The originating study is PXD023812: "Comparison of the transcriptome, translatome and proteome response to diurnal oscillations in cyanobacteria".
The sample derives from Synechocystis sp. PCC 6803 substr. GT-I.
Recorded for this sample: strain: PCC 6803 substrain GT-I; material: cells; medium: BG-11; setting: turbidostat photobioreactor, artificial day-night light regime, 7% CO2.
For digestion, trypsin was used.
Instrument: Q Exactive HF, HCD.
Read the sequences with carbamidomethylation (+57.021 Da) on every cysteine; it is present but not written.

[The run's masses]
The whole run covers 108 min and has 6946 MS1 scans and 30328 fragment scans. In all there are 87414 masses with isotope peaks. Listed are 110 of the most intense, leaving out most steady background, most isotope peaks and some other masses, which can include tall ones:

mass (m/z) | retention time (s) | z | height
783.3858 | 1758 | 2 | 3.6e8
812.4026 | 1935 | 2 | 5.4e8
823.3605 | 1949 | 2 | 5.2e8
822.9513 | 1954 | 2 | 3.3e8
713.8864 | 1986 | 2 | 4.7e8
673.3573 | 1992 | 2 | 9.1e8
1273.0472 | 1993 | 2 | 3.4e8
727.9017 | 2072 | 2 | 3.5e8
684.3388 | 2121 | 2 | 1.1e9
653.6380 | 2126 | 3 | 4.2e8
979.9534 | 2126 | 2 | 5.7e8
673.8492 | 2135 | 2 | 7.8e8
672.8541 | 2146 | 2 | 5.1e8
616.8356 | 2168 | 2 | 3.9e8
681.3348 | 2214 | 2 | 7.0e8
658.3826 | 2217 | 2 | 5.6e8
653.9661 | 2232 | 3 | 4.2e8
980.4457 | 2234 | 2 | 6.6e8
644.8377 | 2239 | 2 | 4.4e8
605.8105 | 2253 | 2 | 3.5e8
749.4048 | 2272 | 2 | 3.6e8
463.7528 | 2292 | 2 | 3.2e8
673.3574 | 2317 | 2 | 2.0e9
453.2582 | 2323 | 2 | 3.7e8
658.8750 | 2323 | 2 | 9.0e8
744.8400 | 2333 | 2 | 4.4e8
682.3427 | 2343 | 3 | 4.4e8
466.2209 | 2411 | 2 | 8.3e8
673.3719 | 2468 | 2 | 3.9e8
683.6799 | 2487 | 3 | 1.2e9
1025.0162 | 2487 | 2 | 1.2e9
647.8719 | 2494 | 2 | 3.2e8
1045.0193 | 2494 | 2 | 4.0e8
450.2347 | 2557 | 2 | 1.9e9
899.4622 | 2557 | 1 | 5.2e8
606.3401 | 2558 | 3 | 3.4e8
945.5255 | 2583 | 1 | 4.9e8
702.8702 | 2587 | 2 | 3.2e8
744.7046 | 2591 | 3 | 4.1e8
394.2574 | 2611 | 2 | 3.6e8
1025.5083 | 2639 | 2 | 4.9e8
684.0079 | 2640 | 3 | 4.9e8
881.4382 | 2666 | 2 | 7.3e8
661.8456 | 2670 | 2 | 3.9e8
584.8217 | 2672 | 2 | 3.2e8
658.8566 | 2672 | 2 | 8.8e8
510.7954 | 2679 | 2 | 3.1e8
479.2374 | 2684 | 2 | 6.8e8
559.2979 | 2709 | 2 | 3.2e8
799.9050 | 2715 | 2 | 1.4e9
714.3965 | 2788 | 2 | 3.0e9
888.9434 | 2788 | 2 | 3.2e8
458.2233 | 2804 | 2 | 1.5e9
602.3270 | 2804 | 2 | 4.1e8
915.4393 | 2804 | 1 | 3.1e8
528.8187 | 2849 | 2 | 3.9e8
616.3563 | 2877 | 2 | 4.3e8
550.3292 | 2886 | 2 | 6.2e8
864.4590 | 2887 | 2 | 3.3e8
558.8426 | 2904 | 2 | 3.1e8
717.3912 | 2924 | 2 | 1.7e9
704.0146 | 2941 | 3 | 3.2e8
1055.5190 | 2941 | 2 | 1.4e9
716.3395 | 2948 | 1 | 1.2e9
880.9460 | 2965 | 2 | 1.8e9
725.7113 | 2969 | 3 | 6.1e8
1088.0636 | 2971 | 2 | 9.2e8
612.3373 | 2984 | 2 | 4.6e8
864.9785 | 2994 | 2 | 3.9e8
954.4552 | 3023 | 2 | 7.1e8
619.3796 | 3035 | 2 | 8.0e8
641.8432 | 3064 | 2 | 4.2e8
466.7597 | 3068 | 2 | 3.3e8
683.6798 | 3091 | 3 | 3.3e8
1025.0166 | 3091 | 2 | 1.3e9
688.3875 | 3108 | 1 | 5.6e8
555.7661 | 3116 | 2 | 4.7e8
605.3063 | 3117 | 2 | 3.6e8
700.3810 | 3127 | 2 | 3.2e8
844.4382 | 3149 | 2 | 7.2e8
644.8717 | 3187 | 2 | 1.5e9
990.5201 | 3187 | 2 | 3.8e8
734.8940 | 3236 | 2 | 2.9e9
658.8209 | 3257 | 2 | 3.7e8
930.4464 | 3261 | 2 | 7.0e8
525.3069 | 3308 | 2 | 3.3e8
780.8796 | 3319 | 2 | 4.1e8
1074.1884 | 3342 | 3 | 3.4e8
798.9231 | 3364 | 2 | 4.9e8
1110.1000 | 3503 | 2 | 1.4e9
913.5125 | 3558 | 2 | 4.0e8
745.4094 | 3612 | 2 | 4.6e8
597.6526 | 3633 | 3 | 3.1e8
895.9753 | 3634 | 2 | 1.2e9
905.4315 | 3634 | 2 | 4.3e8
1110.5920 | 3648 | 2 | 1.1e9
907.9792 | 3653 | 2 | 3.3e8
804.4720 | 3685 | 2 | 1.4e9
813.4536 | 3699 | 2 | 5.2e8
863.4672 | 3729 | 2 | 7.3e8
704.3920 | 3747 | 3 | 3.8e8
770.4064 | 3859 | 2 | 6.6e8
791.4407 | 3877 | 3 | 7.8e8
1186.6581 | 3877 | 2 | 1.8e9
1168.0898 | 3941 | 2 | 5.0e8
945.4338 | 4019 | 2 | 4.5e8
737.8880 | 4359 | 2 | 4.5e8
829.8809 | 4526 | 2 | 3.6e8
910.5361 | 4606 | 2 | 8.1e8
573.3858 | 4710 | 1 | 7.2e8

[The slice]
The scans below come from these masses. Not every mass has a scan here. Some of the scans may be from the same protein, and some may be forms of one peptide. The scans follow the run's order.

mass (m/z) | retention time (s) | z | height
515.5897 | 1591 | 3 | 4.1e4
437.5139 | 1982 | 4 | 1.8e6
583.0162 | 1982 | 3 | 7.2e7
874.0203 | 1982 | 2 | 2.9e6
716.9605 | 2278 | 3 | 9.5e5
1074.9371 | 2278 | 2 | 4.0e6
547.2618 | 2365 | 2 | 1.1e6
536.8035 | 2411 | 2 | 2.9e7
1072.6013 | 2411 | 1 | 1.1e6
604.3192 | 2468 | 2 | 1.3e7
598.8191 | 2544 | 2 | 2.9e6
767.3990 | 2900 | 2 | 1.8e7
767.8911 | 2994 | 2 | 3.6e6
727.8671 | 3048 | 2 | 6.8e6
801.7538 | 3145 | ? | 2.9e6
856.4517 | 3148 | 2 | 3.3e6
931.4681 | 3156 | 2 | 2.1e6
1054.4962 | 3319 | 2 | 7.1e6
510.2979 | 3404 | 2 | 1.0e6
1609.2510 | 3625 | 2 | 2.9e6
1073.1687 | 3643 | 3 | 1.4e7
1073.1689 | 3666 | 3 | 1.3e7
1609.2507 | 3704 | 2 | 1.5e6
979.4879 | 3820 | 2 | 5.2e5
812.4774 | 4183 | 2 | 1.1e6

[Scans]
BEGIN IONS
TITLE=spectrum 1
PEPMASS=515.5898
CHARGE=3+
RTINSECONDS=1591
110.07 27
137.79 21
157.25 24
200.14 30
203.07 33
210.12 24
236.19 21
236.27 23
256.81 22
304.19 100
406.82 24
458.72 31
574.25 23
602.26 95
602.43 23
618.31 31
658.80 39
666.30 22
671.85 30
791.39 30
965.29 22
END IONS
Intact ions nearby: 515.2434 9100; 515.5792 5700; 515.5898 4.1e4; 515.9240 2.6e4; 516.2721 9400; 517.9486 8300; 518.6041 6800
Fragment matches: 791.39 [y9] | 671.85 [y14++] | 203.07 [b2] | 200.14 [y2-H2O] | 110.07 [immonium H]
Top hit: SN(+0.98)SITHITN(+0.98)GVSGGAK
Match confidence: 0.45
Alternative assignments: nothing close
Protein: Small ribosomal subunit protein uS5 (rpsE, P73304), if the peptide is right

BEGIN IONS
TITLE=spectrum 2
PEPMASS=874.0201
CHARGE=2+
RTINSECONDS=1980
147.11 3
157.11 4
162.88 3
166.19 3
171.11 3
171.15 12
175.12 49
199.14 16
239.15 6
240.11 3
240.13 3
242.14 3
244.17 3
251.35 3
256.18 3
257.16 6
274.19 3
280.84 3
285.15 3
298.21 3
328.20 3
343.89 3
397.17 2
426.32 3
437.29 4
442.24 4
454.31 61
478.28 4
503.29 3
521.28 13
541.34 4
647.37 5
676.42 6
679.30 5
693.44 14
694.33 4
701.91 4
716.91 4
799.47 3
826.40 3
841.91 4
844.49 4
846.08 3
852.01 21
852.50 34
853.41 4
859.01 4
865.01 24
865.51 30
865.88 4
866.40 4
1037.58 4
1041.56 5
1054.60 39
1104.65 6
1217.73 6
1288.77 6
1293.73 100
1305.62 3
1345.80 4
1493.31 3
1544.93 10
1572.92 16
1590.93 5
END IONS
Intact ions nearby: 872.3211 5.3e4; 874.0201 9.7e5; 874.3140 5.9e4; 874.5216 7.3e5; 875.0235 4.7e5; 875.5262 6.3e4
Fragment matches: 175.12 [y1] | 274.19 [y2] | 799.47 [y9] | 1054.60 [y12] | 1293.73 [y15] | 647.37 [y15++] | 199.14 [b2] | 298.21 [b3] | 454.31 [b4] | 693.44 [b7] | 503.29 [b11++] | 1104.65 [b12] | 1217.73 [b13] | 1288.77 [b14] | 1345.80 [b15] | 701.91 [b16++] | 1572.92 [b18] | 157.11 [y1-H2O] | 256.18 [y2-H2O] | 257.16 [y2-NH3] | 328.20 [y3-NH3] | 442.24 [y5-NH3] | 1037.58 [y12-NH3] | 716.91 [y16-NH3++] | 437.29 [b4-NH3] | 676.42 [b7-NH3] | 171.15 [a2] | 426.32 [a4] | 1544.93 [a18] | 865.01 [precursor-H2O++] | 865.51 [precursor-NH3++] | 171.11 [internal-AV] | 240.13 [internal-PAA] | 285.15 [internal-GGAV]
Top hit: VVVRPAAPGTGVIAGGAVR
Match confidence: 0.99
Alternative assignments: nothing close
Protein: Small ribosomal subunit protein uS5 (rpsE, P73304)

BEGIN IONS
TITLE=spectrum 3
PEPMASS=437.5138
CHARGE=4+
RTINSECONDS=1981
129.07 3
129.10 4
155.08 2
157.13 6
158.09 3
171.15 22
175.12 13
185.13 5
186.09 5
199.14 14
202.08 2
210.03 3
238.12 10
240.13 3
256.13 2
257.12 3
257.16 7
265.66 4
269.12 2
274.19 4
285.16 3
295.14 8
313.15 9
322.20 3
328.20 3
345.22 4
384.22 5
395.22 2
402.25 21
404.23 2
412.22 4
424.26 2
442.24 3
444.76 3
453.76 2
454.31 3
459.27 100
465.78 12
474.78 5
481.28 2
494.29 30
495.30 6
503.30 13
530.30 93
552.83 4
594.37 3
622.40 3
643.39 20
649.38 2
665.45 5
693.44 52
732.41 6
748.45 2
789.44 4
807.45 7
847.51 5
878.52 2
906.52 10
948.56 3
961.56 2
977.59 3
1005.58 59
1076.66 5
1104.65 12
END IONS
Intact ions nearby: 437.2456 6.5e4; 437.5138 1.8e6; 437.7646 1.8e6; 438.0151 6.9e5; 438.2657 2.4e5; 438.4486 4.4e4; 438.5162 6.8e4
Same neutral mass as scan 2, in a different charge state and at about the same time. Recurring here: scan 2's b2, b4, b7, b11++, b12, y1 and y2.
Fragment matches: 175.12 [y1] | 274.19 [y2] | 345.22 [y3] | 402.25 [y4] | 459.27 [y5] | 530.30 [y6] | 265.66 [y6++] | 643.39 [y7] | 322.20 [y7++] | 199.14 [b2] | 454.31 [b4] | 622.40 [b6] | 693.44 [b7] | 847.51 [b9] | 424.26 [b9++] | 948.56 [b10] | 474.78 [b10++] | 1005.58 [b11] | 503.30 [b11++] | 1104.65 [b12] | 552.83 [b12++] | 158.09 [y1-NH3] | 257.16 [y2-NH3] | 328.20 [y3-NH3] | 442.24 [y5-NH3] | 465.78 [b10-H2O++] | 494.29 [b11-H2O++] | 171.15 [a2] | 665.45 [a7] | 977.59 [a11] | 1076.66 [a12] | 129.07 [internal-AG] | 155.08 [internal-PG] | 157.13 [internal-IA-CO] | 185.13 [internal-IA] | 186.09 [internal-AGG] | 238.12 [internal-PGT-H2O] | 240.13 [internal-PAA] | 256.13 [internal-PGT] | 257.12 [internal-AGGA] | 285.16 [internal-GGAV] | 313.15 [internal-PGTG] | 412.22 [internal-PGTGV]
Top hit: VVVRPAAPGTGVIAGGAVR
Match confidence: 0.99
Alternative assignments: nothing close
Protein: Small ribosomal subunit protein uS5 (rpsE, P73304)

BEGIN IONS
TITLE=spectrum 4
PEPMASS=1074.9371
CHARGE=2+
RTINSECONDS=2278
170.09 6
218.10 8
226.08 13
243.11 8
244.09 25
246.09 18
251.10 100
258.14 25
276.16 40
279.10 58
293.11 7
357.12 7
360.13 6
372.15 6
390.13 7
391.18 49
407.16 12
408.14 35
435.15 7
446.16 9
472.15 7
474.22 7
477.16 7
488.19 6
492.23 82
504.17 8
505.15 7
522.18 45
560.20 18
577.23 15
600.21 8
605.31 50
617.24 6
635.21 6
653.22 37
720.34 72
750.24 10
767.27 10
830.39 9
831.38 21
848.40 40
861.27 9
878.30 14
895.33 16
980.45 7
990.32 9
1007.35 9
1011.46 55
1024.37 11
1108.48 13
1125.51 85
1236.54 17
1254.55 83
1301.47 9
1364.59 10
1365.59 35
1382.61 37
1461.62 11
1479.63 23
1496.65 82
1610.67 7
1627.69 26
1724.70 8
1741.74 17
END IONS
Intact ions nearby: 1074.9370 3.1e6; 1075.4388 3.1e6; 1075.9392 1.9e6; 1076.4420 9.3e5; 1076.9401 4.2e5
Fragment matches: 276.16 [y2] | 391.18 [y3] | 492.23 [y4] | 605.31 [y5] | 720.34 [y6] | 848.40 [y7] | 1011.46 [y8] | 1125.51 [y9] | 1254.55 [y10] | 1382.61 [y11] | 1496.65 [y12] | 1627.69 [y13] | 1741.74 [y14] | 279.10 [b2] | 408.14 [b3] | 522.18 [b4] | 653.22 [b5] | 767.27 [b6] | 895.33 [b7] | 1024.37 [b8] | 1301.47 [b10] | 258.14 [y2-H2O] | 474.22 [y4-H2O] | 830.39 [y7-H2O] | 831.38 [y7-NH3] | 1108.48 [y9-NH3] | 1236.54 [y10-H2O] | 1364.59 [y11-H2O] | 1365.59 [y11-NH3] | 1479.63 [y12-NH3] | 1610.67 [y13-NH3] | 1724.70 [y14-NH3] | 390.13 [b3-H2O] | 504.17 [b4-H2O] | 505.15 [b4-NH3] | 635.21 [b5-H2O] | 750.24 [b6-NH3] | 878.30 [b7-NH3] | 1007.35 [b8-NH3] | 251.10 [a2] | 218.10 [internal-NM-CO] | 226.08 [internal-EN-H2O] | 243.11 [internal-NQ] | 244.09 [internal-EN] | 246.09 [internal-NM] | 293.11 [internal-YE] | 360.13 [internal-NMN] | 372.15 [internal-NQE] | 407.16 [internal-YEN] | 488.19 [internal-NMNQ]
Top hit: DYENMNQENYQDLTDEK
Match confidence: 0.99
Alternative assignments: nothing close
Protein: Slr0582 protein (slr0582, Q55409)

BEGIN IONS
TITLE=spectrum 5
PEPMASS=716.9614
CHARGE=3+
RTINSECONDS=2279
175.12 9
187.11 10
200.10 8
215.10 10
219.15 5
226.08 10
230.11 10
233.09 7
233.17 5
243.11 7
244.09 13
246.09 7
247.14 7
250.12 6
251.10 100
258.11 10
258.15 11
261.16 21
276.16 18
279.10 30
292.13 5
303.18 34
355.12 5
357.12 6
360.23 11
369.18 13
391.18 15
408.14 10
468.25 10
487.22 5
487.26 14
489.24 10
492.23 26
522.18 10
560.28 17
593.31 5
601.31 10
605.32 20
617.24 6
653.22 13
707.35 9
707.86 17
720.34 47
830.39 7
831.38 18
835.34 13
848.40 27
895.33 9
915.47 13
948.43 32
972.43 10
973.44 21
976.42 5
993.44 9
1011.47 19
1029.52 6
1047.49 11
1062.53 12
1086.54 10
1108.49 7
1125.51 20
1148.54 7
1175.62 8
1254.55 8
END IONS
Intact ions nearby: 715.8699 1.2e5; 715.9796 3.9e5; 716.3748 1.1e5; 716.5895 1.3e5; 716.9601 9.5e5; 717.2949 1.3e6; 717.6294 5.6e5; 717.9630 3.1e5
Same neutral mass as scan 4, in a different charge state and at about the same time. Recurring here: scan 4's y3, y4, y5, y6, y7, y8, y9 and y10.
Fragment matches: 276.16 [y2] | 391.18 [y3] | 492.23 [y4] | 605.32 [y5] | 720.34 [y6] | 848.40 [y7] | 1011.47 [y8] | 1125.51 [y9] | 1254.55 [y10] | 279.10 [b2] | 408.14 [b3] | 522.18 [b4] | 653.22 [b5] | 895.33 [b7] | 258.15 [y2-H2O] | 830.39 [y7-H2O] | 831.38 [y7-NH3] | 1108.49 [y9-NH3] | 251.10 [a2] | 226.08 [internal-EN-H2O] | 230.11 [internal-QE-CO] | 243.11 [internal-NQ] | 244.09 [internal-EN] | 246.09 [internal-NM] | 258.11 [internal-QE] | 292.13 [internal-YQ]
Top hit: DYENMNQENYQDLTDEK
Match confidence: 0.99
Alternative assignments: nothing close
Protein: Slr0582 protein (slr0582, Q55409)

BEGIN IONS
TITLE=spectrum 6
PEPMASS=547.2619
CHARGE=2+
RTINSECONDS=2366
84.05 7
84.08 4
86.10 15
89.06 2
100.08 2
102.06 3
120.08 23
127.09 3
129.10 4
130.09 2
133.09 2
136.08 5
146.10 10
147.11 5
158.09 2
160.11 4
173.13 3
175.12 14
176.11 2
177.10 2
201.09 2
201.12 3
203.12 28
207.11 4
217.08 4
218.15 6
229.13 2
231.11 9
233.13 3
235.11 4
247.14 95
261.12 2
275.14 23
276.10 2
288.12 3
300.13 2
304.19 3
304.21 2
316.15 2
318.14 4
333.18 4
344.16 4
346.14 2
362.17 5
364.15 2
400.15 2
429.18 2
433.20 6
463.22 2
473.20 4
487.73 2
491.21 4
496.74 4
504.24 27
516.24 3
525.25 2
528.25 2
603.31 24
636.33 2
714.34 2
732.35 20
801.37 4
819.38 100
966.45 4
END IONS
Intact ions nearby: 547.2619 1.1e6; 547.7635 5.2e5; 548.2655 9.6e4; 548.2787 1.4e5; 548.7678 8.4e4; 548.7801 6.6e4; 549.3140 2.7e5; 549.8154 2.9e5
Fragment matches: 175.12 [y1] | 433.20 [y3] | 504.24 [y4] | 603.31 [y5] | 732.35 [y6] | 819.38 [y7] | 966.45 [y8] | 275.14 [b2] | 362.17 [b3] | 491.21 [b4] | 158.09 [y1-NH3] | 714.34 [y6-H2O] | 801.37 [y7-H2O] | 344.16 [b3-H2O] | 473.20 [b4-H2O] | 100.08 [a1] | 247.14 [a2] | 463.22 [a4] | 201.09 [internal-AE] | 207.11 [internal-FS-CO] | 217.08 [internal-SE] | 235.11 [internal-FS] | 316.15 [internal-SEV] | 346.14 [internal-FSE-H2O] | 364.15 [internal-FSE] | 84.05 [immonium E-H2O] | 102.06 [immonium E] | 120.08 [immonium F]
Top hit: (+26.02)-TFSEVAEER
Match confidence: 0.80
Alternative assignments: nothing close
Protein: Small ribosomal subunit protein uS5 (rpsE, P73304), if the peptide is right

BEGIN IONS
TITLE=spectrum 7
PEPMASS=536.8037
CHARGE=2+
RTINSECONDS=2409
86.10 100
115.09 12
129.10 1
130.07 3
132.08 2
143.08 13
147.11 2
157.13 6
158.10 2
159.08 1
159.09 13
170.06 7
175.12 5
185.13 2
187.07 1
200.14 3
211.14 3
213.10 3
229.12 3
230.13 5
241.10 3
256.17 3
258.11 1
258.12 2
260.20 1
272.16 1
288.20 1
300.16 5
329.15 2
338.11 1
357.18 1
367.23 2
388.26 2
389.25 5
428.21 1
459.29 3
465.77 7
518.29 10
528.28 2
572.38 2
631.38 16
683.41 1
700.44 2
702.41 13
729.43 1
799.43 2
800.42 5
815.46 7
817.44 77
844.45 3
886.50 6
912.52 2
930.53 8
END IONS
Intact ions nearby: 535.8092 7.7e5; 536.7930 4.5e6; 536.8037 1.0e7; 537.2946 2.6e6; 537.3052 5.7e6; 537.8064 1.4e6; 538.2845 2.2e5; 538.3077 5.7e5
Fragment matches: 175.12 [y1] | 288.20 [y2] | 389.25 [y3] | 518.29 [y4] | 631.38 [y5] | 702.41 [y6] | 817.44 [y7] | 930.53 [y8] | 465.77 [y8++] | 143.08 [b2] | 256.17 [b3] | 799.43 [y7-H2O] | 800.42 [y7-NH3] | 912.52 [y8-H2O] | 115.09 [a2] | 157.13 [internal-AI-CO] | 159.08 [internal-N(+0.98)A-CO] | 185.13 [internal-AI] | 187.07 [internal-N(+0.98)A] | 229.12 [internal-IN(+0.98)] | 300.16 [internal-AIN(+0.98)] | 86.10 [immonium L/I]
Top hit: AAIN(+0.98)ALETLR
Match confidence: 0.99
Alternative assignments: nothing close
Protein: Small ribosomal subunit protein uS5 (rpsE, P73304)

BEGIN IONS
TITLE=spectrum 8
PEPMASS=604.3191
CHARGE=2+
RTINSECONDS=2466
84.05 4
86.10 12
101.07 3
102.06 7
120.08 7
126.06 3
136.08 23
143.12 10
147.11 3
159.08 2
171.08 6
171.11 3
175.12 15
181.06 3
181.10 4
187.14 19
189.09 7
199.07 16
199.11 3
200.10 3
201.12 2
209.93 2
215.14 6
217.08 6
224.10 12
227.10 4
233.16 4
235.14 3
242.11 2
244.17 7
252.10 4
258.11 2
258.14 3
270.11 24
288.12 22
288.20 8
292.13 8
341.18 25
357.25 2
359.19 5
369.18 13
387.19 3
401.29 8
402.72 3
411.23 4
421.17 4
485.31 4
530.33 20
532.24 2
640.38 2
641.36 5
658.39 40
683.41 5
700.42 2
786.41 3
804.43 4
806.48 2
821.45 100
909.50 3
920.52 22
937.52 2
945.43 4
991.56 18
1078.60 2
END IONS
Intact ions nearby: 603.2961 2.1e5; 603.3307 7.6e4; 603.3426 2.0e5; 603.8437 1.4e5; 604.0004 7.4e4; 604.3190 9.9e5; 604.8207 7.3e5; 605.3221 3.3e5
Fragment matches: 175.12 [y1] | 288.20 [y2] | 401.29 [y3] | 530.33 [y4] | 658.39 [y5] | 821.45 [y6] | 411.23 [y6++] | 920.52 [y7] | 991.56 [y8] | 1078.60 [y9] | 217.08 [b2] | 288.12 [b3] | 387.19 [b4] | 640.38 [y5-H2O] | 641.36 [y5-NH3] | 804.43 [y6-NH3] | 402.72 [y6-NH3++] | 199.07 [b2-H2O] | 270.11 [b3-H2O] | 369.18 [b4-H2O] | 532.24 [b5-H2O] | 102.06 [a1] | 189.09 [a2] | 359.19 [a4] | 143.12 [internal-AV-CO] | 159.08 [internal-SA] | 171.11 [internal-AV] | 258.11 [internal-QE] | 258.14 [internal-SAV] | 292.13 [internal-YQ] | 421.17 [internal-YQE] | 84.05 [immonium E-H2O] | 86.10 [immonium L/I] | 101.07 [immonium Q] | 136.08 [immonium Y]
Top hit: ESAVYQEILR
Match confidence: 0.99
Alternative assignments: nothing close
Protein: a variant or close relative of Slr5082 protein (slr5082, Q6ZEP8)

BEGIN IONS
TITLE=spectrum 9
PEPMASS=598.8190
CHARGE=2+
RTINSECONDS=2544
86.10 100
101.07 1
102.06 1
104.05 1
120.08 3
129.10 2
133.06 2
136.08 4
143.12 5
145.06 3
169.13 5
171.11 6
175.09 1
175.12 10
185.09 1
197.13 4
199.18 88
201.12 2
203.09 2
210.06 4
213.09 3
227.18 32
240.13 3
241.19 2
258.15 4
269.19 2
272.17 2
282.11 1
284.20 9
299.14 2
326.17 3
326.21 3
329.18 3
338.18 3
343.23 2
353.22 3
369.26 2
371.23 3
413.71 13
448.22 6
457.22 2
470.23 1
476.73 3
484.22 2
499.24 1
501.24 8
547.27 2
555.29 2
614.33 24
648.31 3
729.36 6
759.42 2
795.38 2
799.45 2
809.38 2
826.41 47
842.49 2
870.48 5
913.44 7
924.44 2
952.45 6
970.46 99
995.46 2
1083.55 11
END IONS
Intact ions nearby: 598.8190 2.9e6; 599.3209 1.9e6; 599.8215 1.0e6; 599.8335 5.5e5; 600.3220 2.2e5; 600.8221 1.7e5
Fragment matches: 175.12 [y1] | 338.18 [y2] | 501.24 [y3] | 614.33 [y4] | 729.36 [y5] | 826.41 [y6] | 413.71 [y6++] | 913.44 [y7] | 457.22 [y7++] | 970.46 [y8] | 1083.55 [y9] | 227.18 [b2] | 284.20 [b3] | 371.23 [b4] | 484.22 [y3-NH3] | 809.38 [y6-NH3] | 448.22 [y7-H2O++] | 952.45 [y8-H2O] | 476.73 [y8-H2O++] | 353.22 [b4-H2O] | 199.18 [a2] | 343.23 [a4] | 143.12 [internal-LG-CO] | 145.06 [internal-GS] | 171.11 [internal-LG] | 185.09 [internal-SP] | 213.09 [internal-PD] | 240.13 [internal-LGS-H2O] | 258.15 [internal-LGS] | 326.17 [internal-PDI] | 86.10 [immonium L/I] | 136.08 [immonium Y]
Top hit: LLGSPDIYYR
Match confidence: 0.99
Alternative assignments: nothing close
Protein: Glycogen operon protein GlgX (glgX, P72691)

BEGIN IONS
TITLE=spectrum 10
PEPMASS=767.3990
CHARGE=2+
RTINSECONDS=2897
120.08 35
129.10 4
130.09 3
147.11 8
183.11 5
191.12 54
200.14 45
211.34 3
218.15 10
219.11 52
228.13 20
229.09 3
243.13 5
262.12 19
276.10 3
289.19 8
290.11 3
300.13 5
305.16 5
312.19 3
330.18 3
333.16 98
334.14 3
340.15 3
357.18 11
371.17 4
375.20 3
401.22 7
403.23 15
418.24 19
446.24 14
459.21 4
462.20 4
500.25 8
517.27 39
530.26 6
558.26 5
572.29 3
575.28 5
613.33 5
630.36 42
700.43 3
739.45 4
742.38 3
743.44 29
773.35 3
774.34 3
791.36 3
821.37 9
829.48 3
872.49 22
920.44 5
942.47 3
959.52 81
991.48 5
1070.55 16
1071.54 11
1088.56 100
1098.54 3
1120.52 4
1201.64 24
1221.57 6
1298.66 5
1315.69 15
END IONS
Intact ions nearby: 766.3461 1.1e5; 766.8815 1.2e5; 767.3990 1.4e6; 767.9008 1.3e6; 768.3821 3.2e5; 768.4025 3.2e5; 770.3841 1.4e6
Fragment matches: 147.11 [y1] | 218.15 [y2] | 289.19 [y3] | 403.23 [y4] | 517.27 [y5] | 630.36 [y6] | 743.44 [y7] | 872.49 [y8] | 959.52 [y9] | 1088.56 [y10] | 1201.64 [y11] | 1315.69 [y12] | 219.11 [b2] | 333.16 [b3] | 446.24 [b4] | 575.28 [b5] | 791.36 [b7] | 129.10 [y1-H2O] | 130.09 [y1-NH3] | 200.14 [y2-H2O] | 500.25 [y5-NH3] | 613.33 [y6-NH3] | 1070.55 [y10-H2O] | 1071.54 [y10-NH3] | 558.26 [b5-NH3] | 773.35 [b7-H2O] | 191.12 [a2] | 305.16 [a3] | 418.24 [a4] | 228.13 [internal-NI] | 229.09 [internal-NN] | 243.13 [internal-IE] | 262.12 [internal-FN] | 300.13 [internal-NNA] | 357.18 [internal-NIE] | 371.17 [internal-NNAA] | 375.20 [internal-FNI] | 459.21 [internal-IESE] | 120.08 [immonium F]
Top hit: AFNIESEIINNAAK
Match confidence: 0.99
Alternative assignments: nothing close
Protein: Anti-sigma factor antagonist (slr1859, P73609)

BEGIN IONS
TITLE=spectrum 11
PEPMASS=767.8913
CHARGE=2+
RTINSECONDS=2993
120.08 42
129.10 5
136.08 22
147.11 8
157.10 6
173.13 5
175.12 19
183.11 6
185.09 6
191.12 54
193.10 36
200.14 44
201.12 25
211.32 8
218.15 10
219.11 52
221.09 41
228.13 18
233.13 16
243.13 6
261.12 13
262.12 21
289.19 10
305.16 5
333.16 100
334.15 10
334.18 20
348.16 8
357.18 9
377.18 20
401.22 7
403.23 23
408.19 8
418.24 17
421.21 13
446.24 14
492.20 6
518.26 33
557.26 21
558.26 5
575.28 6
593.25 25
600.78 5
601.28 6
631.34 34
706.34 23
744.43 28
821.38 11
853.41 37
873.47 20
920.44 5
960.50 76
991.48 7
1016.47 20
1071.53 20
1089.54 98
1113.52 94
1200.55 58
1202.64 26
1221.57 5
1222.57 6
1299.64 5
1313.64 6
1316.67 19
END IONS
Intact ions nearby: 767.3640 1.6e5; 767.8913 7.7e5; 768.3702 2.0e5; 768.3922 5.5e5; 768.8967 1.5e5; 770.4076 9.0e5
Relative to scan 10, the neutral mass is about 0.98 Da heavier. Shared peaks include that scan's b2, b3, b4, b5, y1, y2, y3 and y4. Shifted by that mass: that scan's y5 to 518.26, y6 to 631.34, y7 to 744.43, y8 to 873.47, y9 to 960.50.
Fragment matches: 147.11 [y1] | 218.15 [y2] | 289.19 [y3] | 403.23 [y4] | 518.26 [y5] | 631.34 [y6] | 744.43 [y7] | 873.47 [y8] | 960.50 [y9] | 1089.54 [y10] | 1202.64 [y11] | 1316.67 [y12] | 219.11 [b2] | 333.16 [b3] | 446.24 [b4] | 575.28 [b5] | 129.10 [y1-H2O] | 200.14 [y2-H2O] | 201.12 [y2-NH3] | 1071.53 [y10-H2O] | 558.26 [b5-NH3] | 191.12 [a2] | 305.16 [a3] | 418.24 [a4] | 228.13 [internal-NI] | 243.13 [internal-IE] | 262.12 [internal-FN] | 357.18 [internal-NIE] | 120.08 [immonium F]
Top hit: AFNIESEIIN(+0.98)NAAK
Match confidence: 0.98
Alternative assignments: nothing close
Protein: Anti-sigma factor antagonist (slr1859, P73609)

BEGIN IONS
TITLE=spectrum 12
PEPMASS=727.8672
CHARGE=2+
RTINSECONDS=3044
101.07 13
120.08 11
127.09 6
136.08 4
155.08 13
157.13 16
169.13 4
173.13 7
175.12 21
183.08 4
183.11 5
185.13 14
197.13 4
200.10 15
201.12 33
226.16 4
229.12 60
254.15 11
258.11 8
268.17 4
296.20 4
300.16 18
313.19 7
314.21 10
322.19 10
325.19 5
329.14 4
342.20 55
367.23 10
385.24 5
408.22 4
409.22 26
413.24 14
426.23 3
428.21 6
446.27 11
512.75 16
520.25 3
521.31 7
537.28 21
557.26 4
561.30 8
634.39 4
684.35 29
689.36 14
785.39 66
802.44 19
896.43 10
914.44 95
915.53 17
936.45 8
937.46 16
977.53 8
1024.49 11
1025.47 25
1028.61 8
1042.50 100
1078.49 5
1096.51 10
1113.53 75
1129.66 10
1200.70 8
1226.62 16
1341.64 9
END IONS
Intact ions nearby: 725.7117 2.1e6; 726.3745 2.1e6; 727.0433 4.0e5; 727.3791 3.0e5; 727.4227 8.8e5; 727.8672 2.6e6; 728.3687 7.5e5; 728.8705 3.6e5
Fragment matches: 175.12 [y1] | 322.19 [y2] | 409.22 [y3] | 537.28 [y4] | 684.35 [y5] | 785.39 [y6] | 914.44 [y7] | 1042.50 [y8] | 1113.53 [y9] | 1226.62 [y10] | 1341.64 [y11] | 229.12 [b2] | 342.20 [b3] | 413.24 [b4] | 520.25 [y4-NH3] | 896.43 [y7-H2O] | 1024.49 [y8-H2O] | 1025.47 [y8-NH3] | 512.75 [y8-H2O++] | 1096.51 [y9-NH3] | 201.12 [a2] | 314.21 [a3] | 385.24 [a4] | 157.13 [internal-LA-CO] | 185.13 [internal-LA] | 200.10 [internal-AQ] | 258.11 [internal-QE] | 300.16 [internal-DLA] | 313.19 [internal-LAQ] | 329.14 [internal-AQE] | 428.21 [internal-DLAQ] | 101.07 [immonium Q] | 120.08 [immonium F]
Top hit: LDLAQETFQSFR
Match confidence: 0.99
Alternative assignments: nothing close
Protein: Probable succinate-semialdehyde dehydrogenase [NADP(+)] (gabD, Q55585)

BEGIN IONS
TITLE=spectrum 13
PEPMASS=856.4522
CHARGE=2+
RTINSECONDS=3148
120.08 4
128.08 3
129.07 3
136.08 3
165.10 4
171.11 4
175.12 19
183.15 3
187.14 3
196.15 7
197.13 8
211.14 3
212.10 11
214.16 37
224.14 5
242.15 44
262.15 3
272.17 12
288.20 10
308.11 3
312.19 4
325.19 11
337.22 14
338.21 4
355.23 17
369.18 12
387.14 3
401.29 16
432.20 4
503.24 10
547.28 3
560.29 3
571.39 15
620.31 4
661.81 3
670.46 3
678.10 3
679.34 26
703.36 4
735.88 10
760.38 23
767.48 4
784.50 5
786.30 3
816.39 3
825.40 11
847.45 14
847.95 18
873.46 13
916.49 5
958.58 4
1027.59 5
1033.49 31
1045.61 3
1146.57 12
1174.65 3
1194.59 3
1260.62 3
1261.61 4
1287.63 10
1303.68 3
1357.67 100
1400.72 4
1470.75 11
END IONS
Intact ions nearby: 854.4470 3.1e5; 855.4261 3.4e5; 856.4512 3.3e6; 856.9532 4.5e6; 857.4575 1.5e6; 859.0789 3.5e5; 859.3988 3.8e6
Fragment matches: 175.12 [y1] | 272.17 [y2] | 432.20 [y3] | 503.24 [y4] | 703.36 [y6] | 760.38 [y7] | 873.46 [y8] | 1033.49 [y9] | 1146.57 [y10] | 1260.62 [y11] | 1357.67 [y12] | 679.34 [y12++] | 1470.75 [y13] | 735.88 [y13++] | 242.15 [b2] | 355.23 [b3] | 224.14 [b2-H2O] | 337.22 [b3-H2O] | 338.21 [b3-NH3] | 214.16 [a2] | 847.45 [precursor-H2O++] | 171.11 [internal-LG] | 183.15 [internal-LP-CO] | 211.14 [internal-LP] | 212.10 [internal-PN] | 325.19 [internal-LPN] | 847.95 [precursor-H2O++ M+1]
Top hit: QILPNLCLGTVACPR
Match confidence: 0.99
Alternative assignments: nothing close
Protein: histidine kinase (sll0790, Q55941)

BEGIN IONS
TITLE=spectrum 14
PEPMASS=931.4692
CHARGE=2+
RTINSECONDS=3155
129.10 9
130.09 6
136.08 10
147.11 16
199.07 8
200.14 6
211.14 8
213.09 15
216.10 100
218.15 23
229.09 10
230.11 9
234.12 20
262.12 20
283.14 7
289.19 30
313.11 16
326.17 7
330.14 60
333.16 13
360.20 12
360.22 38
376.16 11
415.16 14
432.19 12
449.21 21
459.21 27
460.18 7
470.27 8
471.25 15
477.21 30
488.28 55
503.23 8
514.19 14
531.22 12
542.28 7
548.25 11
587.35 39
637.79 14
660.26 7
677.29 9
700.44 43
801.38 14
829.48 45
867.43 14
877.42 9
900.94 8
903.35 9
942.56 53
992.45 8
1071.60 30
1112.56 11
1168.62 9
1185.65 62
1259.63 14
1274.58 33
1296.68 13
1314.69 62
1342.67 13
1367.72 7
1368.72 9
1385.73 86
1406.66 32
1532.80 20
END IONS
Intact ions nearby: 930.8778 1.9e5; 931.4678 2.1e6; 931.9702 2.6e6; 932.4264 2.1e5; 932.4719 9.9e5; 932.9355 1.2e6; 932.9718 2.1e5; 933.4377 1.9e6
Fragment matches: 147.11 [y1] | 218.15 [y2] | 289.19 [y3] | 360.22 [y4] | 488.28 [y5] | 587.35 [y6] | 700.44 [y7] | 829.48 [y8] | 942.56 [y9] | 1071.60 [y10] | 1185.65 [y11] | 1314.69 [y12] | 1385.73 [y13] | 1532.80 [y14] | 216.10 [b2] | 330.14 [b3] | 477.21 [b4] | 548.25 [b5] | 677.29 [b6] | 129.10 [y1-H2O] | 130.09 [y1-NH3] | 200.14 [y2-H2O] | 471.25 [y5-NH3] | 1168.62 [y11-NH3] | 1296.68 [y12-H2O] | 1367.72 [y13-H2O] | 199.07 [b2-NH3] | 313.11 [b3-NH3] | 460.18 [b4-NH3] | 531.22 [b5-NH3] | 660.26 [b6-NH3] | 903.35 [b8-NH3] | 449.21 [a4] | 229.09 [internal-NN] | 234.12 [internal-NF-CO] | 262.12 [internal-NF] | 333.16 [internal-NFA] | 376.16 [internal-NNF] | 1368.72 [y13-H2O M+1]
Top hit: TNNFAENELELVQAAAK
Match confidence: 0.99
Alternative assignments: nothing close
Protein: Photosystem I reaction center subunit IV (psaE, P12975)

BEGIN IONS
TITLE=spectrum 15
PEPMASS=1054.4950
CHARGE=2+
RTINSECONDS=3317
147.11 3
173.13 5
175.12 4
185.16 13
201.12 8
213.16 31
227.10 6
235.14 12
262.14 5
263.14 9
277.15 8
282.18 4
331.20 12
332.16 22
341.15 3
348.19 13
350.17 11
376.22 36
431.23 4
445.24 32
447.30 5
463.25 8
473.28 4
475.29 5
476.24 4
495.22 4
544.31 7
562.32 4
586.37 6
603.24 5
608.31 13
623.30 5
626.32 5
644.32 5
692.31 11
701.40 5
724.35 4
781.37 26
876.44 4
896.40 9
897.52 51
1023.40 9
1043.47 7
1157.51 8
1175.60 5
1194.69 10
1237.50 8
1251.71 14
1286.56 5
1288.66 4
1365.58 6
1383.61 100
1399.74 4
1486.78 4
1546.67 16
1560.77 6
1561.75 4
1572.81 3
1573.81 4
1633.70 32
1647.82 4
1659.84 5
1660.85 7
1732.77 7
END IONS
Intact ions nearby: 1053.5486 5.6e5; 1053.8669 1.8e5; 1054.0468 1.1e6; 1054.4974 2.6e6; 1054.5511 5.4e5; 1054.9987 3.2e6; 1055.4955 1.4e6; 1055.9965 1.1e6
Fragment matches: 147.11 [y1] | 262.14 [y2] | 476.24 [y4] | 623.30 [y5] | 724.35 [y6] | 781.37 [y7] | 896.40 [y8] | 1043.47 [y9] | 1157.51 [y10] | 1286.56 [y11] | 1383.61 [y12] | 692.31 [y12++] | 1546.67 [y13] | 1633.70 [y14] | 1732.77 [y15] | 213.16 [b2] | 376.22 [b3] | 475.29 [b4] | 562.32 [b5] | 544.31 [b5-H2O] | 185.16 [a2] | 447.30 [a4] | 227.10 [internal-PE] | 235.14 [internal-YV-CO] | 263.14 [internal-YV] | 277.15 [internal-LY] | 332.16 [internal-YVS-H2O] | 341.15 [internal-PEN] | 350.17 [internal-YVS] | 463.25 [internal-LYVS] | 603.24 [internal-PENFD]
Top hit: VLYVSYPENFDGTFDVDK
Match confidence: 0.99
Alternative assignments: nothing close
Protein: Sll0470 protein (sll0470, Q55847)
Likely also present: TVFVSSSM(+15.99)GPSIPVDINALR [z=2] - 175.12 [y1] | 201.12 [b2] | 348.19 [b3] | 473.28 [y4] | 586.37 [y5] | 701.40 [y6] | 897.52 [y8] | 1194.69 [y11] | 1251.71 [y12] | 1572.81 [y15] | 1659.84 [y16]

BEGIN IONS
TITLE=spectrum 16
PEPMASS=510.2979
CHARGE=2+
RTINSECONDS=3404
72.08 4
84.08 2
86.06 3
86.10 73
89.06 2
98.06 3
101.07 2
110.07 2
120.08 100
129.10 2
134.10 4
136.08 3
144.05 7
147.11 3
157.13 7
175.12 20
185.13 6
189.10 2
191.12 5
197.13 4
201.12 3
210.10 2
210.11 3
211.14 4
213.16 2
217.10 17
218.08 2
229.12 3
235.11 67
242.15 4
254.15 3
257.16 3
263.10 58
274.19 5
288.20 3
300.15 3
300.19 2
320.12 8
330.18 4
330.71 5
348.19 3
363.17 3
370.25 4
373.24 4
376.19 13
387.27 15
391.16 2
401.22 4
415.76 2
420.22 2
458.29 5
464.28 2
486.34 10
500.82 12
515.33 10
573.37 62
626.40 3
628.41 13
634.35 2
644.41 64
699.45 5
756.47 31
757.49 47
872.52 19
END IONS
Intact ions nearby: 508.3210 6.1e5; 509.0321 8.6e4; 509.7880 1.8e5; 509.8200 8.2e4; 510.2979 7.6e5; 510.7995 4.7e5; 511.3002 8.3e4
Fragment matches: 175.12 [y1] | 274.19 [y2] | 387.27 [y3] | 486.34 [y4] | 573.37 [y5] | 644.41 [y6] | 757.49 [y7] | 872.52 [y8] | 263.10 [b2] | 376.19 [b3] | 257.16 [y2-NH3] | 370.25 [y3-NH3] | 626.40 [y6-H2O] | 235.11 [a2] | 348.19 [a3] | 157.13 [internal-LA-CO] | 185.13 [internal-LA] | 201.12 [internal-DL-CO] | 213.16 [internal-VL] | 229.12 [internal-DL] | 300.15 [internal-DLA] | 300.19 [internal-SVL] | 72.08 [immonium V] | 86.10 [immonium L/I] | 120.08 [immonium F]
Top hit: FDLASVLVR
Match confidence: 0.99
Alternative assignments: nothing close
Protein: Glycogen operon protein GlgX (glgX, P72691)

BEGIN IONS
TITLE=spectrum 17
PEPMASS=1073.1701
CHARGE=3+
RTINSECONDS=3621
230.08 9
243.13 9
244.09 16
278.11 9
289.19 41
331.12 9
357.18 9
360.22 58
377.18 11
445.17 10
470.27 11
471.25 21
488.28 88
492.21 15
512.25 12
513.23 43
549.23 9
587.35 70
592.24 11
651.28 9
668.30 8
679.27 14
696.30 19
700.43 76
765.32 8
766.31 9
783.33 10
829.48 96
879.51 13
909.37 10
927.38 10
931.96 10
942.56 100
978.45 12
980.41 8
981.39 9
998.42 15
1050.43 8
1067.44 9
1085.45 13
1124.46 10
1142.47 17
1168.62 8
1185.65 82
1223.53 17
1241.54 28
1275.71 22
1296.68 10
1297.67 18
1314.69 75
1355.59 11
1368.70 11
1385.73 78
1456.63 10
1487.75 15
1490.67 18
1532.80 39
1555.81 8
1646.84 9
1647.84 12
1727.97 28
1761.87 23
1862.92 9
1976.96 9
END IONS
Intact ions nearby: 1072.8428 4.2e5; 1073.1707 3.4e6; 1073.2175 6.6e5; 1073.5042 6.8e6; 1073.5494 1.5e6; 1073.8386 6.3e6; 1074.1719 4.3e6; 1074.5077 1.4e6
Relative to scan 14, the neutral mass is about 1355.56 Da heavier. The peaks in common include that scan's y6, y7, y8, y9, y11, y12, y13 and y14.
Fragment matches: 289.19 [y3] | 360.22 [y4] | 488.28 [y5] | 587.35 [y6] | 700.43 [y7] | 829.48 [y8] | 942.56 [y9] | 1185.65 [y11] | 1314.69 [y12] | 1385.73 [y13] | 1532.80 [y14] | 1646.84 [y15] | 1761.87 [y16] | 1862.92 [y17] | 931.96 [y17++] | 1976.96 [y18] | 377.18 [b3] | 492.21 [b4] | 549.23 [b5] | 696.30 [b6] | 783.33 [b7] | 927.38 [b9] | 998.42 [b10] | 1085.45 [b11] | 1142.47 [b12] | 1241.54 [b13] | 1355.59 [b14] | 1456.63 [b15] | 471.25 [y5-NH3] | 1168.62 [y11-NH3] | 1296.68 [y12-H2O] | 1297.67 [y12-NH3] | 1368.70 [y13-NH3] | 679.27 [b6-NH3] | 765.32 [b7-H2O] | 766.31 [b7-NH3] | 909.37 [b9-H2O] | 980.41 [b10-H2O] | 981.39 [b10-NH3] | 1067.44 [b11-H2O] | 1124.46 [b12-H2O] | 1223.53 [b13-H2O] | 668.30 [a6] | 230.08 [internal-N(+0.98)N] | 243.13 [internal-EL] | 244.09 [internal-EN] | 278.11 [internal-NY] | 331.12 [internal-NTN(+0.98)] | 357.18 [internal-NEL] | 445.17 [internal-NTN(+0.98)N] | 1647.84 [y15 M+1]
Top hit: VNYN(+0.98)GFSGSASGVNTN(+0.98)NFAENELELVQAAAK
Match confidence: 0.65
Alternative assignments: VNYN(+0.98)GFSGSASGVNTNN(+0.98)FAENELELVQAAAK, probability 0.30
The doubt is over which residue is modified.
Protein: Photosystem I reaction center subunit IV (psaE, P12975)

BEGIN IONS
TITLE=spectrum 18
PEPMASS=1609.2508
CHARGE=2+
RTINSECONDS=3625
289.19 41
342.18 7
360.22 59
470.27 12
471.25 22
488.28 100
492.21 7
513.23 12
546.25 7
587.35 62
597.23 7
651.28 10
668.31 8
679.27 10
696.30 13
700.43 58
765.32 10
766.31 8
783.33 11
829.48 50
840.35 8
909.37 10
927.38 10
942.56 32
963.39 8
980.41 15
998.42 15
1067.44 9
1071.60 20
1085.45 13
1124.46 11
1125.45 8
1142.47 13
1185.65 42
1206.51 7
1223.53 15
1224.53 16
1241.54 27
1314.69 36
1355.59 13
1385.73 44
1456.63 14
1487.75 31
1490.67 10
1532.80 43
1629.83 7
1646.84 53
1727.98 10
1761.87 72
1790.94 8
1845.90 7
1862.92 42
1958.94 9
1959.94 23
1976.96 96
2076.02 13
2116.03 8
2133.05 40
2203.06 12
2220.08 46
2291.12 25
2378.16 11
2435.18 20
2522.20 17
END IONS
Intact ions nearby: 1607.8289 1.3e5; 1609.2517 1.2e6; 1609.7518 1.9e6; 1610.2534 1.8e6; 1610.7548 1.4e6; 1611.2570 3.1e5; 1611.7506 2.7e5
Against scan 14, this peptide measures about 1355.56 Da heavier. Shared peaks include that scan's y7, y8, y9, y10, y11, y12, y13 and y14.
Fragment matches: 289.19 [y3] | 360.22 [y4] | 488.28 [y5] | 587.35 [y6] | 700.43 [y7] | 829.48 [y8] | 942.56 [y9] | 1071.60 [y10] | 1185.65 [y11] | 1314.69 [y12] | 1385.73 [y13] | 1532.80 [y14] | 1646.84 [y15] | 1761.87 [y16] | 1862.92 [y17] | 1976.96 [y18] | 2076.02 [y19] | 2133.05 [y20] | 2220.08 [y21] | 2291.12 [y22] | 2378.16 [y23] | 2435.18 [y24] | 2522.20 [y25] | 492.21 [b4] | 696.30 [b6] | 783.33 [b7] | 840.35 [b8] | 927.38 [b9] | 998.42 [b10] | 1085.45 [b11] | 1142.47 [b12] | 1241.54 [b13] | 1355.59 [b14] | 1456.63 [b15] | 471.25 [y5-NH3] | 1629.83 [y15-NH3] | 1845.90 [y17-NH3] | 1958.94 [y18-H2O] | 1959.94 [y18-NH3] | 2116.03 [y20-NH3] | 2203.06 [y21-NH3] | 679.27 [b6-NH3] | 765.32 [b7-H2O] | 766.31 [b7-NH3] | 909.37 [b9-H2O] | 980.41 [b10-H2O] | 1067.44 [b11-H2O] | 1124.46 [b12-H2O] | 1125.45 [b12-NH3] | 1223.53 [b13-H2O] | 1224.53 [b13-NH3] | 668.31 [a6] | 342.18 [internal-QAAA]
Top hit: VNYN(+0.98)GFSGSASGVNTN(+0.98)NFAENELELVQAAAK
Match confidence: 0.75
Alternative assignments: VN(+0.98)YNGFSGSASGVNTN(+0.98)NFAENELELVQAAAK, probability 0.15; VNYN(+0.98)GFSGSASGVNTNN(+0.98)FAENELELVQAAAK, probability 0.05
The doubt is over which residue is modified.
Protein: Photosystem I reaction center subunit IV (psaE, P12975)

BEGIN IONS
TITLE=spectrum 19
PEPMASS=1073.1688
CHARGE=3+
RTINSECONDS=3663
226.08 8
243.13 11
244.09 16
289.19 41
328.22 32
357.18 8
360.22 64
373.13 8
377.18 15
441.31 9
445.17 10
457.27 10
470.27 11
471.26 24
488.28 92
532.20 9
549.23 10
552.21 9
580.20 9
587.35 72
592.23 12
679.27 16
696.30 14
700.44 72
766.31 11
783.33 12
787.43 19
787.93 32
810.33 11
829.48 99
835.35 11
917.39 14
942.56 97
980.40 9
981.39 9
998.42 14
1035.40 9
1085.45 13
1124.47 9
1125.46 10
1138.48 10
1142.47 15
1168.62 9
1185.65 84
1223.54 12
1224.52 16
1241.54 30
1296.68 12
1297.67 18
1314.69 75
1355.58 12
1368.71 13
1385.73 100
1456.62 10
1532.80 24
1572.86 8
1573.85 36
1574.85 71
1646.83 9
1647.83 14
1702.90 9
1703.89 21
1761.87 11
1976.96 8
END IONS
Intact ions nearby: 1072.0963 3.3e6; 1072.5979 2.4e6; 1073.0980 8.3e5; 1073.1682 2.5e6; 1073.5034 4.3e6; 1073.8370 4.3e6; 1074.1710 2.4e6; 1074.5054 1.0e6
Fragment matches: 289.19 [y3] | 360.22 [y4] | 488.28 [y5] | 587.35 [y6] | 700.44 [y7] | 829.48 [y8] | 942.56 [y9] | 1185.65 [y11] | 1314.69 [y12] | 1385.73 [y13] | 1532.80 [y14] | 1647.83 [y15] | 1761.87 [y16] | 1976.96 [y18] | 377.18 [b3] | 549.23 [b5] | 696.30 [b6] | 783.33 [b7] | 998.42 [b10] | 1085.45 [b11] | 1142.47 [b12] | 1241.54 [b13] | 1355.58 [b14] | 471.26 [y5-NH3] | 1168.62 [y11-NH3] | 1296.68 [y12-H2O] | 1297.67 [y12-NH3] | 1368.71 [y13-NH3] | 532.20 [b5-NH3] | 679.27 [b6-NH3] | 766.31 [b7-NH3] | 981.39 [b10-NH3] | 1124.47 [b12-H2O] | 1125.46 [b12-NH3] | 1223.54 [b13-H2O] | 1224.52 [b13-NH3] | 226.08 [internal-EN-H2O] | 243.13 [internal-EL] | 244.09 [internal-EN] | 357.18 [internal-NEL] | 373.13 [internal-ENE] | 445.17 [internal-NTNN(+0.98)]
Top hit: VNYN(+0.98)GFSGSASGVNTNN(+0.98)FAENELELVQAAAK
Match confidence: 0.50
Alternative assignments: VNYN(+0.98)GFSGSASGVNTN(+0.98)NFAENELELVQAAAK, probability 0.40
The doubt is over which residue is modified.
Protein: Photosystem I reaction center subunit IV (psaE, P12975)

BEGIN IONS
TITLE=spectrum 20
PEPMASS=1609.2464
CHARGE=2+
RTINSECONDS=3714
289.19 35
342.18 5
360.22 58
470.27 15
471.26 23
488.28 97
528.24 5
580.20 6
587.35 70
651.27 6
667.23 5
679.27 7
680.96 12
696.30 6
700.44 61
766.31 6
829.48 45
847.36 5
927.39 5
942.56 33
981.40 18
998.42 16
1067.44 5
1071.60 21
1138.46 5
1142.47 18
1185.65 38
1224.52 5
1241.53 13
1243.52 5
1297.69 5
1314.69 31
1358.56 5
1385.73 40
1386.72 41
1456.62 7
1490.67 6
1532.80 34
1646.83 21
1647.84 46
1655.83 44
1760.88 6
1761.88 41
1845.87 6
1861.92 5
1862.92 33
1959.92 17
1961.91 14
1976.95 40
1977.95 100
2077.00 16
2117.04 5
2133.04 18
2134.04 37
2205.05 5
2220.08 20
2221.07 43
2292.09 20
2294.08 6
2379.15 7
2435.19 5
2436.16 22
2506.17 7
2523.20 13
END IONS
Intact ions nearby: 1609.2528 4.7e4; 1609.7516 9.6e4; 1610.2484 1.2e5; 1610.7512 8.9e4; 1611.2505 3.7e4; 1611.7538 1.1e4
Fragment matches: 289.19 [y3] | 360.22 [y4] | 488.28 [y5] | 587.35 [y6] | 700.44 [y7] | 829.48 [y8] | 942.56 [y9] | 1071.60 [y10] | 1185.65 [y11] | 1314.69 [y12] | 1385.73 [y13] | 1532.80 [y14] | 1646.83 [y15] | 1761.88 [y16] | 1862.92 [y17] | 1976.95 [y18] | 2133.04 [y20] | 2220.08 [y21] | 2435.19 [y24] | 696.30 [b6] | 927.39 [b9] | 998.42 [b10] | 1142.47 [b12] | 1241.53 [b13] | 1456.62 [b15] | 471.26 [y5-NH3] | 1845.87 [y17-NH3] | 1959.92 [y18-NH3] | 679.27 [b6-NH3] | 766.31 [b7-NH3] | 981.40 [b10-NH3] | 1067.44 [b11-H2O] | 1224.52 [b13-NH3] | 342.18 [internal-QAAA] | 2134.04 [y20 M+1] | 2221.07 [y21 M+1]
Top hit: VNYN(+0.98)GFSGSASGVNTN(+0.98)NFAENELELVQAAAK
Match confidence: 0.45
Alternative assignments: VNYN(+0.98)GFSGSASGVNTNN(+0.98)FAENELELVQAAAK, probability 0.25; VN(+0.98)YNGFSGSASGVNTN(+0.98)NFAENELELVQAAAK, probability 0.15; VN(+0.98)YNGFSGSASGVNTNN(+0.98)FAENELELVQAAAK, probability 0.05
The doubt is over which residue is modified.
Protein: Photosystem I reaction center subunit IV (psaE, P12975)

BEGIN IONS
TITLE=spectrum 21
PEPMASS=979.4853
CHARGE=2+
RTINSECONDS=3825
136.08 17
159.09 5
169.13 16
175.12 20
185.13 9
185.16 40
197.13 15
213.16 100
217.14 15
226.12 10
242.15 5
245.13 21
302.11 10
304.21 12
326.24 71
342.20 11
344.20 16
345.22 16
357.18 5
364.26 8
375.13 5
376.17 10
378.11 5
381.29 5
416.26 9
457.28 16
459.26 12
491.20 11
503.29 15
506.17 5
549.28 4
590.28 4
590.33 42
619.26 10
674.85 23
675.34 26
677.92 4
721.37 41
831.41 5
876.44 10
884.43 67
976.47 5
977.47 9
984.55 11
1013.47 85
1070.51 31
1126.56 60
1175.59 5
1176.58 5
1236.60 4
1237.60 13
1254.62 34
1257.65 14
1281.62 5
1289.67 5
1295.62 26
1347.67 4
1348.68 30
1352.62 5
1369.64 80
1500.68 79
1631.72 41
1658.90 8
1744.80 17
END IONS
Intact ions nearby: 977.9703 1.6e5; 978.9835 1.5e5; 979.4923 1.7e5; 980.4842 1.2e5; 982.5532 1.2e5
Fragment matches: 175.12 [y1] | 345.22 [y3] | 416.26 [y4] | 503.29 [y5] | 590.33 [y6] | 721.37 [y7] | 884.43 [y8] | 1013.47 [y9] | 1126.56 [y10] | 1254.62 [y11] | 1369.64 [y12] | 1500.68 [y13] | 1631.72 [y14] | 1744.80 [y15] | 213.16 [b2] | 326.24 [b3] | 457.28 [b4] | 831.41 [b7] | 1236.60 [b10] | 1237.60 [y11-NH3] | 1352.62 [y12-NH3] | 185.16 [a2] | 217.14 [internal-LM-CO] | 242.15 [internal-QL] | 245.13 [internal-LM] | 344.20 [internal-VLM] | 357.18 [internal-DQL] | 375.13 [internal-MDQ] | 376.17 [internal-LMM] | 378.11 [internal-MMD] | 491.20 [internal-LMMD] | 506.17 [internal-MMDQ] | 136.08 [immonium Y]
Top hit: LVLMMDQLEYMSSAGLR isolated at M+1
Match confidence: 0.99
Alternative assignments: nothing close
Protein: Anti-sigma factor antagonist (slr1859, P73609)

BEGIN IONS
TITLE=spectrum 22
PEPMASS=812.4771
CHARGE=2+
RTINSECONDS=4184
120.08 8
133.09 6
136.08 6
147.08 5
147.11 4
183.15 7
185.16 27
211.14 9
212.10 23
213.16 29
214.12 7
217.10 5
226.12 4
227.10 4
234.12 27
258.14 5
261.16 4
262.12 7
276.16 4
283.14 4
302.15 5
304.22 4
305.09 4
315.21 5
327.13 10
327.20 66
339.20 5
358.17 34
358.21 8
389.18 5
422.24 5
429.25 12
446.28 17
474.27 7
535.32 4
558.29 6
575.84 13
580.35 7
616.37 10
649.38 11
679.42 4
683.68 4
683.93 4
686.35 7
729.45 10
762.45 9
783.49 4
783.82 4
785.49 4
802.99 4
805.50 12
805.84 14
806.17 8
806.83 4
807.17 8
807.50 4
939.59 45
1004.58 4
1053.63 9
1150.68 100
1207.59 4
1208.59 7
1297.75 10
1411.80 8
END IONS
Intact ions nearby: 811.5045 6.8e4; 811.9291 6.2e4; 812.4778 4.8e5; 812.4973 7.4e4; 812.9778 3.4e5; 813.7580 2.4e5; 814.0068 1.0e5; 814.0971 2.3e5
Fragment matches: 147.11 [y1] | 276.16 [y2] | 616.37 [y5] | 729.45 [y6] | 939.59 [y8] | 1053.63 [y9] | 1150.68 [y10] | 575.84 [y10++] | 1297.75 [y11] | 649.38 [y11++] | 1411.80 [y12] | 213.16 [b2] | 327.20 [b3] | 474.27 [b4] | 258.14 [y2-H2O] | 185.16 [a2] | 446.28 [a4] | 183.15 [internal-PI-CO] | 211.14 [internal-PI] | 212.10 [internal-PN] | 214.12 [internal-VN] | 234.12 [internal-NF-CO] | 262.12 [internal-NF] | 422.24 [internal-PNPI] | 535.32 [internal-PNPIL] | 120.08 [immonium F]
Top hit: LVNFPNPILNLLEK
Match confidence: 0.99
Alternative assignments: nothing close
Protein: Mannosyltransferase B (mtfB, P74013)

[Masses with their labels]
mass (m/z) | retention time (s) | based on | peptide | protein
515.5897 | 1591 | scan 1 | SN(+0.98)SITHITN(+0.98)GVSGGAK (only a guess) | rpsE, if the peptide is right
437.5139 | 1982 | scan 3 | VVVRPAAPGTGVIAGGAVR | rpsE
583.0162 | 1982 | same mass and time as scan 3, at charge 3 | VVVRPAAPGTGVIAGGAVR | rpsE
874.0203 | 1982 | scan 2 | VVVRPAAPGTGVIAGGAVR | rpsE
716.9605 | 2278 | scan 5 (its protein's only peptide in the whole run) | DYENMNQENYQDLTDEK | Slr0582 protein (Q55409) (rests on one peptide)
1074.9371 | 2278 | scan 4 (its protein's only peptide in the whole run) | DYENMNQENYQDLTDEK | Slr0582 protein (Q55409) (rests on one peptide)
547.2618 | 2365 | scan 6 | (+26.02)-TFSEVAEER (uncertain) | rpsE, if the peptide is right
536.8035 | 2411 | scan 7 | AAIN(+0.98)ALETLR | rpsE
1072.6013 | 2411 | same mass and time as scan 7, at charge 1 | AAIN(+0.98)ALETLR | rpsE
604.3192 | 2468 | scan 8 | ESAVYQEILR | a variant or close relative of Slr5082 protein (Q6ZEP8)
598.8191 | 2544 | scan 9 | LLGSPDIYYR | glgX
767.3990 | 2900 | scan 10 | AFNIESEIINNAAK | Anti-sigma factor antagonist (P73609)
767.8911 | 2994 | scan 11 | AFNIESEIIN(+0.98)NAAK | Anti-sigma factor antagonist (P73609)
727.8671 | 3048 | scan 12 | LDLAQETFQSFR | gabD
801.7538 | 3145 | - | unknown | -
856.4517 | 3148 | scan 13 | QILPNLCLGTVACPR | histidine kinase (Q55941)
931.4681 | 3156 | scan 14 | TNNFAENELELVQAAAK | psaE
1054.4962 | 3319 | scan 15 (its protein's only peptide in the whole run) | VLYVSYPENFDGTFDVDK | Sll0470 protein (Q55847) (rests on one peptide)
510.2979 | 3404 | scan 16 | FDLASVLVR | glgX
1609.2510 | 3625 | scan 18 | VNYN(+0.98)GFSGSASGVNTN(+0.98)NFAENELELVQAAAK (site uncertain) | psaE
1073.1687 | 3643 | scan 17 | VNYN(+0.98)GFSGSASGVNTN(+0.98)NFAENELELVQAAAK (site uncertain) | psaE
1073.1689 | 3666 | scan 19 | VNYN(+0.98)GFSGSASGVNTNN(+0.98)FAENELELVQAAAK (site uncertain) | psaE
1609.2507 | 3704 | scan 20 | VNYN(+0.98)GFSGSASGVNTN(+0.98)NFAENELELVQAAAK (site uncertain) | psaE
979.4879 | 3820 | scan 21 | LVLMMDQLEYMSSAGLR isolated at M+1 | Anti-sigma factor antagonist (P73609)
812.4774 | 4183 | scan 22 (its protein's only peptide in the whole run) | LVNFPNPILNLLEK | mtfB (rests on one peptide)

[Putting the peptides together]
- Scans 2, 3 and 7: 2 peptides of Small ribosomal subunit protein uS5 (rpsE, P73304). These scans cover residues 101-119 and 146-155 of its 173 residues. Scans 1 and 6 may belong here too.
- Scans 9 and 16: 2 peptides of Glycogen operon protein GlgX (glgX, P72691). These scans cover residues 347-355 and 439-448 of its 746 residues.
- Scans 10, 11 and 21: 2 peptides of Anti-sigma factor antagonist (slr1859, P73609). These scans cover residues 2-15 and 45-61 of its 108 residues.
- Scans 14, 17, 18, 19 and 20: 2 peptides of Photosystem I reaction center subunit IV (psaE, P12975). These scans cover residues 44-74 of its 74 residues.